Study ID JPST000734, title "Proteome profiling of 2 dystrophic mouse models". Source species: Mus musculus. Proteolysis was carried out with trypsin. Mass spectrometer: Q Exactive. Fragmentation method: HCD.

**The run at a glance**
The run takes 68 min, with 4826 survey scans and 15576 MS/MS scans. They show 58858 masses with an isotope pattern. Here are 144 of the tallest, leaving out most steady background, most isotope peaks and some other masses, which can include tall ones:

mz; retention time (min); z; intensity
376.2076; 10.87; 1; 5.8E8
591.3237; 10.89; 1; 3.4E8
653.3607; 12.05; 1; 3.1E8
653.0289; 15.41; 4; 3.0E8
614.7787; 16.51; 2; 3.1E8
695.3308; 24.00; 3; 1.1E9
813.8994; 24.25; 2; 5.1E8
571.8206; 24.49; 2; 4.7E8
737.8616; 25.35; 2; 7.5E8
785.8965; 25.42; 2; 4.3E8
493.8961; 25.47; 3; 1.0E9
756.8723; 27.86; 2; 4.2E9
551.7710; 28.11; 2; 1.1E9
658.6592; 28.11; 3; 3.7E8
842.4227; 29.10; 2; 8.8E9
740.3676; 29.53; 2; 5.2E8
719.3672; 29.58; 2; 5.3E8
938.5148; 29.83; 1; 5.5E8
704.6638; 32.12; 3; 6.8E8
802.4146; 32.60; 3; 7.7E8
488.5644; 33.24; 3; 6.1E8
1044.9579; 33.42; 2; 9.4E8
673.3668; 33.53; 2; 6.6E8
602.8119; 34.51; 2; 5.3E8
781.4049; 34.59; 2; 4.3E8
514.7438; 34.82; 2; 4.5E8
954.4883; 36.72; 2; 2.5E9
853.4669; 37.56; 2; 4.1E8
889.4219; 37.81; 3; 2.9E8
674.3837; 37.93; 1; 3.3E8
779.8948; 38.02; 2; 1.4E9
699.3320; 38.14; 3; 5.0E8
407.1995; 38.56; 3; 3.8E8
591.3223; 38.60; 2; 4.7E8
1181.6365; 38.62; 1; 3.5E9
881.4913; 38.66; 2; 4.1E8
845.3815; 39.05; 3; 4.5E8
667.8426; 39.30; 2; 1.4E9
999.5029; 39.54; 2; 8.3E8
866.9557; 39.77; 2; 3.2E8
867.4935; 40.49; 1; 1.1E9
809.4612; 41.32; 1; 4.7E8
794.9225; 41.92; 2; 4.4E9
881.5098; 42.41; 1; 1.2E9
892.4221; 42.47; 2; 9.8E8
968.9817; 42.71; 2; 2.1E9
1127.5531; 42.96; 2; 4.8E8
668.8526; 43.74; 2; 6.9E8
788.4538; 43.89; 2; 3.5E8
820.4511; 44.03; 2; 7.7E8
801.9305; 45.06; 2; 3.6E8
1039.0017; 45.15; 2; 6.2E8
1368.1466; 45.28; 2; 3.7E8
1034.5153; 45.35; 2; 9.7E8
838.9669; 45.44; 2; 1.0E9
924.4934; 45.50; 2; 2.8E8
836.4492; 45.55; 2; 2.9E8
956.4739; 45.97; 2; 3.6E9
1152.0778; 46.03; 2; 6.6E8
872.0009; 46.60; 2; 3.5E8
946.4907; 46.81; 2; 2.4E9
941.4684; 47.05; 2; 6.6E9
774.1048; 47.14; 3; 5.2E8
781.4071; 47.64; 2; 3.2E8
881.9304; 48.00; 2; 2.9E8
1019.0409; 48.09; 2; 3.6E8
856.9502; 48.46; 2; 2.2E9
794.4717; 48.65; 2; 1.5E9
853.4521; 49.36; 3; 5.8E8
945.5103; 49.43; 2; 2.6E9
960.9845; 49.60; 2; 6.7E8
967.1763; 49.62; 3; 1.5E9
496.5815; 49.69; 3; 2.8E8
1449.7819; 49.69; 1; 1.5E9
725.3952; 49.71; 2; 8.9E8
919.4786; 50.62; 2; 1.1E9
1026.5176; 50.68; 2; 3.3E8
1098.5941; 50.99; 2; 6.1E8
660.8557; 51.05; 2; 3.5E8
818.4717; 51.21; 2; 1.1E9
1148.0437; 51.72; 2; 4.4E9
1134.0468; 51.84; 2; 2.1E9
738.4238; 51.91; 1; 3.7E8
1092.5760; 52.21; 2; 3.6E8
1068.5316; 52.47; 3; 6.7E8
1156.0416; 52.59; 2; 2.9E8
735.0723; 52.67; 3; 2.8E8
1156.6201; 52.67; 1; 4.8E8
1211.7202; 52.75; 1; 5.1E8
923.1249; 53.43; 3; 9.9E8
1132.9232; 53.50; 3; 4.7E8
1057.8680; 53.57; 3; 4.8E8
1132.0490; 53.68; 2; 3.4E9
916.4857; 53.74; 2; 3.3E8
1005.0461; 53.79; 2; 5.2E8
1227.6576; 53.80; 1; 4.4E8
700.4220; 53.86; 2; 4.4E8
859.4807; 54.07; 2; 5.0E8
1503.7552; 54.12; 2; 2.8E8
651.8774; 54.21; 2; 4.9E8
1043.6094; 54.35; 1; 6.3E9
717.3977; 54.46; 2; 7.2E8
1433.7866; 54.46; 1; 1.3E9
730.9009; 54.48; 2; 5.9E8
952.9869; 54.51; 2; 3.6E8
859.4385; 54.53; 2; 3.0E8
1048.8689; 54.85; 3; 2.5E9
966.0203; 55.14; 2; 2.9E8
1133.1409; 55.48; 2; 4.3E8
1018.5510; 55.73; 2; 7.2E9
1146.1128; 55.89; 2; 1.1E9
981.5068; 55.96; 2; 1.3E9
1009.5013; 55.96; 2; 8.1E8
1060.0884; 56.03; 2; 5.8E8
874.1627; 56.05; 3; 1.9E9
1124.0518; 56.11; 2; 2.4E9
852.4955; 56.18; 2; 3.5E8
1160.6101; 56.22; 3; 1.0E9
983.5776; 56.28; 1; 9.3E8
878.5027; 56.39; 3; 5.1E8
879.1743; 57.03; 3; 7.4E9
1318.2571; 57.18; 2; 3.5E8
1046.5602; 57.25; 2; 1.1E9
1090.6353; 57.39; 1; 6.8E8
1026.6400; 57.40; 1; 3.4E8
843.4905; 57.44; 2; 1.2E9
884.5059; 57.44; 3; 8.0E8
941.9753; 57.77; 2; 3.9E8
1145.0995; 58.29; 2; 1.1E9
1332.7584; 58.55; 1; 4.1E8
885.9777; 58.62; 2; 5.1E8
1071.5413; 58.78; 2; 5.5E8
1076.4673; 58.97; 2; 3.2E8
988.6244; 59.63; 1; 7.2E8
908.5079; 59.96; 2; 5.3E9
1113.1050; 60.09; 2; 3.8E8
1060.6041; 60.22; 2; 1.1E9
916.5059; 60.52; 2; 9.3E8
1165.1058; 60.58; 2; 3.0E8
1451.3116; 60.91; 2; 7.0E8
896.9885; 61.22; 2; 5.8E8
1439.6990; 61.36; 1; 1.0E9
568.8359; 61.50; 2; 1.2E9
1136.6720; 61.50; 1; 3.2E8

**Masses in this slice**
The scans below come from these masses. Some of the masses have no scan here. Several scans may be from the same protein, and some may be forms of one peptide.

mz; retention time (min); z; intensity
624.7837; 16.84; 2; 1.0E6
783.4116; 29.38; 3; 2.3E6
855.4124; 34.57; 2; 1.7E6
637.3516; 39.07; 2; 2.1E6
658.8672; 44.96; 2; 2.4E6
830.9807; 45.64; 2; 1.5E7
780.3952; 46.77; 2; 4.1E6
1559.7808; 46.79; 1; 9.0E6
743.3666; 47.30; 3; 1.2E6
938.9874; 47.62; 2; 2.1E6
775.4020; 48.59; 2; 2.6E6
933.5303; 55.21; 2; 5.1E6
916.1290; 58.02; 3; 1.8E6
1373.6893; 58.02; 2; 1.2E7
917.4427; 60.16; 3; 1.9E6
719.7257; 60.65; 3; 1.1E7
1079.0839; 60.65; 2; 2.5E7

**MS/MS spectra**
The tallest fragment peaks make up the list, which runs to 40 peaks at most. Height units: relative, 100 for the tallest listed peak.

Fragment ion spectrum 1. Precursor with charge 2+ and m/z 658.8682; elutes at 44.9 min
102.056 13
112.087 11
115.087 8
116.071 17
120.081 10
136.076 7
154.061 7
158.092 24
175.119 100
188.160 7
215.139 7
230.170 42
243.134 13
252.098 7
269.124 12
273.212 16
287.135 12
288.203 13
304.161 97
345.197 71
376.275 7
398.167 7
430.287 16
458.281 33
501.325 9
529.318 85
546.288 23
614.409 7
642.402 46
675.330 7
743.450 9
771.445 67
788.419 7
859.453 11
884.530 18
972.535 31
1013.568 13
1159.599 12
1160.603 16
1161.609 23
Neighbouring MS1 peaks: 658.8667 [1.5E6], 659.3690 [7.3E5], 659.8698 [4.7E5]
Marked peaks: y1 (175.119) | y2 (304.161) | y4 (546.288) | y5 (675.330) | y6 (788.419) | y7 (859.453) | y8 (972.535) | b1 (345.197) | b2 (458.281) | b3 (529.318) | b4 (642.402) | b5 (771.445) | b6 (884.530) | b7 (1013.568) | y1-NH3 (158.092) | y2-NH3 (287.135) | a2 (430.287) | a3 (501.325) | a4 (614.409) | a5 (743.450) | IE-CO internal (215.139) | IE internal (243.134) | immonium E (102.056) | immonium R-NH3 (112.087) | tag ion (230.170)
Ranked matches:
1. [TMT6plex]-DLAIEIEER | 0.99
From: THO complex 5 (Thoc5, A0A0R4J0J6)

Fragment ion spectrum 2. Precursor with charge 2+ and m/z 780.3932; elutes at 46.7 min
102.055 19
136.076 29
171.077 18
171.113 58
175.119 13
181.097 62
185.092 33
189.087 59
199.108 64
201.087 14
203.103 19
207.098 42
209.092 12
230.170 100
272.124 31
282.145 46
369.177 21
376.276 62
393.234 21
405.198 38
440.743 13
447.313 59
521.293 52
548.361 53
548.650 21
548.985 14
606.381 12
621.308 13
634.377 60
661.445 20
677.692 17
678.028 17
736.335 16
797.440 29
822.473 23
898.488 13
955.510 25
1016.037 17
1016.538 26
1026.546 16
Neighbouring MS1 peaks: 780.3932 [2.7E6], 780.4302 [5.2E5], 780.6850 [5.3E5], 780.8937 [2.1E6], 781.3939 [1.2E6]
Marked peaks: y2 (207.098) | y4 (405.198) | b1 (393.234) | b2 (521.293) | b3 (634.377) | b4 (797.440) | b5 (898.488) | b6 (955.510) | b7 (1026.546) | y2-H2O (189.087) | a3 (606.381) | immonium E (102.055) | immonium Y (136.076) | tag ion (230.170)
Ranked matches:
1. [TMT6plex]-YQLYTGAEPTTS | 0.99
From: Sarcalumenin (Srl, Q7TQ48)

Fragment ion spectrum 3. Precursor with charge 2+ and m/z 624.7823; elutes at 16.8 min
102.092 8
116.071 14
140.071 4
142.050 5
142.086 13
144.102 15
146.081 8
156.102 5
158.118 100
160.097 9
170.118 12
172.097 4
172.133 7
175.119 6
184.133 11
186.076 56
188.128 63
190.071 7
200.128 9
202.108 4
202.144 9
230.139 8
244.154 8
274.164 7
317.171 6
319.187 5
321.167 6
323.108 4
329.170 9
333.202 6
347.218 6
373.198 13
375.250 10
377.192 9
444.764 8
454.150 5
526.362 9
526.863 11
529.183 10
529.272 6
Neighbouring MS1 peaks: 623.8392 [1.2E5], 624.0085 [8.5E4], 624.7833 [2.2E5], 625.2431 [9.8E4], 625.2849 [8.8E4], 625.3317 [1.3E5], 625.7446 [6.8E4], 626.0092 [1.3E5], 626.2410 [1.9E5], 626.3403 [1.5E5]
Marked peaks: none
Ranked matches: unidentified

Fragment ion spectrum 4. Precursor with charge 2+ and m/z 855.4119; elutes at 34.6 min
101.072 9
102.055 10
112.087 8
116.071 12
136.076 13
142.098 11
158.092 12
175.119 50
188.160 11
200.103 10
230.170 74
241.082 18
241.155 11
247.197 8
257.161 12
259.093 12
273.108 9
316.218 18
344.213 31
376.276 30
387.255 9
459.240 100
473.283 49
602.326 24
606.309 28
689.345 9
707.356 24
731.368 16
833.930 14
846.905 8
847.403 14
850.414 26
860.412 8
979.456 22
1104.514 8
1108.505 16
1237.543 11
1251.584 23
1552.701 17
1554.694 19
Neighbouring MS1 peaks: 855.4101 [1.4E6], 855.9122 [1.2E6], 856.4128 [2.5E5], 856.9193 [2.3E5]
Marked peaks: y1 (175.119) | y4 (473.283) | y5 (602.326) | y6 (731.368) | y7 (860.412) | y9 (1104.514) | y10 (1251.584) | b1 (344.213) | b2 (459.240) | b3 (606.309) | b4 (707.356) | b5 (850.414) | b6 (979.456) | b7 (1108.505) | b8 (1237.543) | y1-NH3 (158.092) | y2-NH3 (257.161) | b4-H2O (689.345) | a1 (316.218) | precursor-NH3^2 (846.905) | AQ internal (200.103) | EE-H2O internal (241.082) | EE internal (259.093) | E[Methyl]E internal (273.108) | immonium Q (101.072) | immonium E (102.055) | immonium R-NH3 (112.087) | tag ion (230.170) | precursor-NH3^2 13C (847.403)
Ranked matches:
1. [TMT6plex]-NDFTE[Methyl]EEEAQVR | 0.90
From: S-phase kinase-associated protein 1 (Skp1, Q9WTX5)

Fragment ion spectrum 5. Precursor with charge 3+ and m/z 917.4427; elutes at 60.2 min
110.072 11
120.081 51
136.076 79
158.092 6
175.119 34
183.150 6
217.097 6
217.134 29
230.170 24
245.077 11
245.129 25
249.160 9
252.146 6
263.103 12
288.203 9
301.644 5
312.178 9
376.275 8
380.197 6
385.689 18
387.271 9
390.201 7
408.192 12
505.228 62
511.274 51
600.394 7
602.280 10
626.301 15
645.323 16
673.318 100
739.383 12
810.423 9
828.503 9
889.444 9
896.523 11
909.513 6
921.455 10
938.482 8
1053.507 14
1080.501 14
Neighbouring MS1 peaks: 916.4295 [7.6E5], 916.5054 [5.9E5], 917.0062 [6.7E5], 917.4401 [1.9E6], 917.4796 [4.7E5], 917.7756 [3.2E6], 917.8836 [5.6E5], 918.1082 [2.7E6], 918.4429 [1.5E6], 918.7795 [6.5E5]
Marked peaks: y1 (175.119) | y2 (312.178) | y4 (511.274) | y5 (626.301) | y6 (739.383) | y7 (810.423) | y8 (938.482) | y9 (1053.507) | b1 (390.201) | b2 (505.228) | b3 (602.280) | b4 (673.318) | b7 (1080.501) | y1-NH3 (158.092) | y8-NH3 (921.455) | a4 (645.323) | PF-CO internal (217.134) | DE internal (245.077) | PF internal (245.129) | FD internal (263.103) | PFY internal (408.192) | immonium H (110.072) | immonium F (120.081) | immonium Y (136.076) | tag ion (230.170)
Ranked matches:
1. [TMT6plex]-C[Carbamidomethyl]DPAPFYLFDEIDQALDAQHR | 0.99
From: Structural maintenance of chromosomes protein 3 (Smc3, Q9CW03)

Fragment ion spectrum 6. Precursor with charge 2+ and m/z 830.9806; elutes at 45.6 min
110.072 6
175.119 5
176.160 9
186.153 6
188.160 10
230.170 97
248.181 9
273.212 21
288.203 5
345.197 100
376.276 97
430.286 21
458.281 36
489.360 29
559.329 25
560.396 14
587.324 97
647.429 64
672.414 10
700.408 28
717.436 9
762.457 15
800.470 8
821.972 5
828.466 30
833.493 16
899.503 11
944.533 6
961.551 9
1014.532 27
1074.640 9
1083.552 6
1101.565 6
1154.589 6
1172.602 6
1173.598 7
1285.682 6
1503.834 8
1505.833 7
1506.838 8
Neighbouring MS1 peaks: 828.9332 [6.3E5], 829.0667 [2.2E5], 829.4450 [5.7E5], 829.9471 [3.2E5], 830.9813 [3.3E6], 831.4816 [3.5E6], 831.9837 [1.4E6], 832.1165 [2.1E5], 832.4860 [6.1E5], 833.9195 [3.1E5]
Marked peaks: y1 (376.276) | y2 (489.360) | y3 (560.396) | y4 (647.429) | y5 (762.457) | y6 (833.493) | y7 (961.551) | y8 (1074.640) | b1 (345.197) | b2 (458.281) | b3 (587.324) | b4 (700.408) | b5 (828.466) | b6 (899.503) | b7 (1014.532) | b8 (1101.565) | b9 (1172.602) | b10 (1285.682) | y7-NH3 (944.533) | b8-H2O (1083.552) | b9-H2O (1154.589) | a2 (430.286) | a3 (559.329) | a4 (672.414) | a5 (800.470) | precursor-H2O^2 (821.972) | tag ion (230.170) | b9 13C (1173.598)
Ranked matches:
1. [TMT6plex]-DLELQADSAIK[TMT6plex] | 0.99
From: Myosin-11 (Myh11, O08638)

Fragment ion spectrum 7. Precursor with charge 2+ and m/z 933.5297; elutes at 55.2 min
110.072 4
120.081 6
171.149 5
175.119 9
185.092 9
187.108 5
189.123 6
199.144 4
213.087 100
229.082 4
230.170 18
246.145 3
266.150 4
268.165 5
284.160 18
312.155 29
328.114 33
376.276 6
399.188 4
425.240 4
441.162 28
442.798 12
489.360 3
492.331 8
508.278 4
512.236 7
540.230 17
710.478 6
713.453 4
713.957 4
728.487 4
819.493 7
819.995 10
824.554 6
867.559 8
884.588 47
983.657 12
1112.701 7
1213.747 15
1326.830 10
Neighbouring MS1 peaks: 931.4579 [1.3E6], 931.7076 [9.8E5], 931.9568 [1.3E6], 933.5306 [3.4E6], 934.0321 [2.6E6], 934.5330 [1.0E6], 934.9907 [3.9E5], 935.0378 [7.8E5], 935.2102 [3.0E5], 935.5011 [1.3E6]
Marked peaks: y1 (175.119) | y6 (884.588) | y7 (983.657) | y7^2 (492.331) | y8 (1112.701) | y9 (1213.747) | y10 (1326.830) | y11^2 (713.453) | y13^2 (819.493) | b2 (229.082) | b4 (441.162) | b5 (540.230) | y6-NH3 (867.559) | a5 (512.236) | VPA internal (268.165) | PDV internal (312.155) | DPD internal (328.114) | PDVL internal (425.240) | PAALK[TMT6plex] internal (710.478) | tag ion (230.170) | y11^2 13C (713.957) | y13^2 13C (819.995)
Ranked matches:
1. [Acetyl]-ADPDVLTEVPAALK[TMT6plex]R | 0.99
From: General transcription factor IIE subunit 1 (Gtf2e1, Q9D0D5)

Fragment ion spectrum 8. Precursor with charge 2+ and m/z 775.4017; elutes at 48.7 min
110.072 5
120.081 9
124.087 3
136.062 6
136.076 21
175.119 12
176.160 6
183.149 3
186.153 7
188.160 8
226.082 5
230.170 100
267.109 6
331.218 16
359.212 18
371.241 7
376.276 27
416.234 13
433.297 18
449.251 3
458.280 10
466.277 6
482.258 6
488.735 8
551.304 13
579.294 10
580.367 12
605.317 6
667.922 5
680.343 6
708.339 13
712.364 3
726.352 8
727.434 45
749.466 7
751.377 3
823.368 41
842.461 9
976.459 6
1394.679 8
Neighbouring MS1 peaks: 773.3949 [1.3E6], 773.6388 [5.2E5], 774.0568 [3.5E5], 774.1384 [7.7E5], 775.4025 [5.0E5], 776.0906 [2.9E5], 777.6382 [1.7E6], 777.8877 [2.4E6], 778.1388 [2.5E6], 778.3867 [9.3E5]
Marked peaks: y1 (376.276) | y2 (433.297) | y3 (580.367) | y4 (727.434) | y5 (842.461) | b1 (359.212) | b2 (416.234) | b3 (579.294) | b4 (708.339) | b5 (823.368) | a1 (331.218) | a3 (551.304) | a4 (680.343) | immonium F (120.081) | immonium Y (136.076) | tag ion (230.170)
Ranked matches:
1. [TMT6plex]-EGYEN[Deamidated]FFGK[TMT6plex] | 0.99
From: Cytosolic 5'-nucleotidase 3A (Nt5c3a, Q9D020)

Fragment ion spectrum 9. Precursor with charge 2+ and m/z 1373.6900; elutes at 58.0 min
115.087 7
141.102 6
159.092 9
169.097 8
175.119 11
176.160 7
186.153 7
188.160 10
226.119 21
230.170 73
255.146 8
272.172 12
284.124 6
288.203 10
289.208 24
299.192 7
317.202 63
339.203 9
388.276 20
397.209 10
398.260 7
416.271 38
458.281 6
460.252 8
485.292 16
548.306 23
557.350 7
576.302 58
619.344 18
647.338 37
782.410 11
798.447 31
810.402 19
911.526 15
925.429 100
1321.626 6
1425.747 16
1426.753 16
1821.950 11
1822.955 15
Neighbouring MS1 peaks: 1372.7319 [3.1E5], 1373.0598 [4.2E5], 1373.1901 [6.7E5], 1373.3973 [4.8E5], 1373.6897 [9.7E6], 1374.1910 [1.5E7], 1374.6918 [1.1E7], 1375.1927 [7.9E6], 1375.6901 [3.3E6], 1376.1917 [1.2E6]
Marked peaks: y1 (175.119) | y2 (272.172) | y4 (460.252) | y7 (798.447) | y8 (911.526) | y12 (1425.747) | y16 (1821.950) | b1 (317.202) | b2 (416.271) | b3 (576.302) | b4 (647.338) | b5 (810.402) | b6 (925.429) | b10 (1321.626) | y2-NH3 (255.146) | b2-H2O (398.260) | a1 (289.208) | a2 (388.276) | a3 (548.306) | a4 (619.344) | a5 (782.410) | PA-CO internal (141.102) | PA internal (169.097) | PQ internal (226.119) | DPA internal (284.124) | LPQ internal (339.203) | DPAL internal (397.209) | immonium W (159.092) | tag ion (230.170) | y12 13C (1426.753) | y16 13C (1822.955)
Ranked matches:
1. [TMT6plex]-SVC[Carbamidomethyl]AYDPALDAWQELPQLSTPR | 0.99
From: Kelch-like protein 31 (Klhl31, Q8BWA5)

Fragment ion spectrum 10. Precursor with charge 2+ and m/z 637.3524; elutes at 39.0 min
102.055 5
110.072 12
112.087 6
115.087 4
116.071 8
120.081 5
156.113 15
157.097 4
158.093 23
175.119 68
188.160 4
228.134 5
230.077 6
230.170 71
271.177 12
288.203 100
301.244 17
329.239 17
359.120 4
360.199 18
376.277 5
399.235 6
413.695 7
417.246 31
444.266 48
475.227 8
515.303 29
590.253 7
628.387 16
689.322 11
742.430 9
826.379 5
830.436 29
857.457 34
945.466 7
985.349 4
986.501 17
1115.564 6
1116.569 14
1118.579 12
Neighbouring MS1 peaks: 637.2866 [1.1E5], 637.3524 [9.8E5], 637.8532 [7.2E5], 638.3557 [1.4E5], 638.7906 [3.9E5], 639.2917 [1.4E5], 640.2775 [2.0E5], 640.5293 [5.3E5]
Marked peaks: y1 (175.119) | y2 (288.203) | y3 (417.246) | y7 (830.436) | y8 (945.466) | b1 (329.239) | b2 (444.266) | b3 (515.303) | b4 (628.387) | b5 (742.430) | b6 (857.457) | b7 (986.501) | y1-NH3 (158.093) | y2-NH3 (271.177) | y3-H2O (399.235) | a1 (301.244) | LN internal (228.134) | ND internal (230.077) | NDE internal (359.120) | immonium E (102.055) | immonium R-NH3 (112.087) | tag ion (230.170)
Ranked matches:
1. [TMT6plex]-VDALNDEIR | 0.99
From: Structural maintenance of chromosomes protein 3 (Smc3, Q9CW03)

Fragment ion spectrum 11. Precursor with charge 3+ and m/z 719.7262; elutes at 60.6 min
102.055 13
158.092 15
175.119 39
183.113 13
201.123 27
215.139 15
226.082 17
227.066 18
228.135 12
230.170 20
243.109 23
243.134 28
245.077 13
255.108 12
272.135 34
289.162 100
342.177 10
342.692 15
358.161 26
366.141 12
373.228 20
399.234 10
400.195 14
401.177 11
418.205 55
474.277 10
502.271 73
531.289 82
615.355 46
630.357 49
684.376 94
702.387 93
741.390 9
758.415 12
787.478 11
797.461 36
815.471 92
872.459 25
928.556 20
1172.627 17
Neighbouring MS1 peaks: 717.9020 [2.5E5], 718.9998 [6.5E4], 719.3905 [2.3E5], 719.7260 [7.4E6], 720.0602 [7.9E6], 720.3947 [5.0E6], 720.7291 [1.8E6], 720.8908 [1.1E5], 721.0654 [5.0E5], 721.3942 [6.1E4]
Marked peaks: y1 (175.119) | y2 (289.162) | y3 (418.205) | y4 (531.289) | y5 (630.357) | y6 (758.415) | y7 (872.459) | b1 (373.228) | b2 (502.271) | b3 (615.355) | b4 (702.387) | b5 (815.471) | b6 (928.556) | b8 (1172.627) | y1-NH3 (158.092) | y2-NH3 (272.135) | y3-H2O (400.195) | y3-NH3 (401.177) | y6-NH3 (741.390) | b4-H2O (684.376) | b5-H2O (797.461) | a2 (474.277) | a5 (787.478) | IS-H2O internal (183.113) | IS internal (201.123) | EI-CO internal (215.139) | ED-H2O internal (227.066) | LN internal (228.135) | NQ internal (243.109) | EI internal (243.134) | ED internal (245.077) | NQV internal (342.177) | LED internal (358.161) | immonium E (102.055) | tag ion (230.170)
Ranked matches:
1. [TMT6plex]-E[Methyl]EISLLEDLNQVIENR | 0.85
From: Sarcalumenin (Srl, Q7TQ48)

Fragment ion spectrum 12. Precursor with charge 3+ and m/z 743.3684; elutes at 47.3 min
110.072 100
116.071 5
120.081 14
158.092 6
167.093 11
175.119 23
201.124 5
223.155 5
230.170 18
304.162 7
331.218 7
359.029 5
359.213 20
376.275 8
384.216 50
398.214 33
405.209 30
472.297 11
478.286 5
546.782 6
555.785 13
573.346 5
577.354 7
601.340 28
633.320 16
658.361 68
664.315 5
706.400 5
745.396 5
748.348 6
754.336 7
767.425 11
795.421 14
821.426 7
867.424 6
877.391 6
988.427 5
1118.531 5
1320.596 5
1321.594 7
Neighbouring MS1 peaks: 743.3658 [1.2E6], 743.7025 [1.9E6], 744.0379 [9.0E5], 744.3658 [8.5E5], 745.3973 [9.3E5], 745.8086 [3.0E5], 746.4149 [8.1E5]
Marked peaks: y1 (175.119) | y3 (405.209) | y5 (633.320) | y6 (748.348) | y7 (877.391) | y9 (1118.531) | y11 (1320.596) | b1 (359.213) | b2 (472.297) | b3 (601.340) | b4 (658.361) | b5 (795.421) | b5^2 (398.214) | b8^2 (555.785) | y1-NH3 (158.092) | y8-NH3 (988.427) | b8-H2O^2 (546.782) | a1 (331.218) | a3 (573.346) | a5 (767.425) | IS internal (201.124) | immonium H (110.072) | tag ion (230.170) | y11 13C (1321.594)
Ranked matches:
1. [TMT6plex]-ELEGHISDLQEDLDSE[Methyl]R | 0.75
From: Myosin-11 (Myh11, O08638), if the peptide is right

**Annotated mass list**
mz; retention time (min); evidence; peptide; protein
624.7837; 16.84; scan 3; unassigned; -
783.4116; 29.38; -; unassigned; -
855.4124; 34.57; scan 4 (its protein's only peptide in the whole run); [TMT6plex]-NDFTE[Methyl]EEEAQVR; Skp1 (rests on one peptide)
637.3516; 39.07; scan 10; [TMT6plex]-VDALNDEIR; Smc3
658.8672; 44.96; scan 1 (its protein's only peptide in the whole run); [TMT6plex]-DLAIEIEER; Thoc5 (rests on one peptide)
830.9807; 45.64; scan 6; [TMT6plex]-DLELQADSAIK[TMT6plex]; Myh11
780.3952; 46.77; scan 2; [TMT6plex]-YQLYTGAEPTTS; Srl
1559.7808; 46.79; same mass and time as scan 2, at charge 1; [TMT6plex]-YQLYTGAEPTTS; Srl
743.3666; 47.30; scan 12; [TMT6plex]-ELEGHISDLQEDLDSE[Methyl]R (uncertain); Myh11, if the peptide is right
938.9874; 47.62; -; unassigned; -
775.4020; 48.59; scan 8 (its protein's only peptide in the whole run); [TMT6plex]-EGYEN[Deamidated]FFGK[TMT6plex]; Nt5c3a (rests on one peptide)
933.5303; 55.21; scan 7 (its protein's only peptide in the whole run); [Acetyl]-ADPDVLTEVPAALK[TMT6plex]R; Gtf2e1 (rests on one peptide)
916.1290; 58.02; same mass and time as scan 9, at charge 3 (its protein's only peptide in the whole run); [TMT6plex]-SVC[Carbamidomethyl]AYDPALDAWQELPQLSTPR; Klhl31 (rests on one peptide)
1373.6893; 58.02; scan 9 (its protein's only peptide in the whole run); [TMT6plex]-SVC[Carbamidomethyl]AYDPALDAWQELPQLSTPR; Klhl31 (rests on one peptide)
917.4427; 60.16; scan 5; [TMT6plex]-C[Carbamidomethyl]DPAPFYLFDEIDQALDAQHR; Smc3
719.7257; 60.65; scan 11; [TMT6plex]-E[Methyl]EISLLEDLNQVIENR; Srl
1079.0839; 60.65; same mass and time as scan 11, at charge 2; [TMT6plex]-E[Methyl]EISLLEDLNQVIENR; Srl

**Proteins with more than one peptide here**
- Scans 2 and 11: 2 peptides of Sarcalumenin (Srl, Q7TQ48). These scans cover residues 120-131 and 309-324 of its 472 residues.
- Scans 5 and 10: 2 peptides of Structural maintenance of chromosomes protein 3 (Smc3, Q9CW03). These scans cover residues 797-805 and 1134-1154 of its 1217 residues.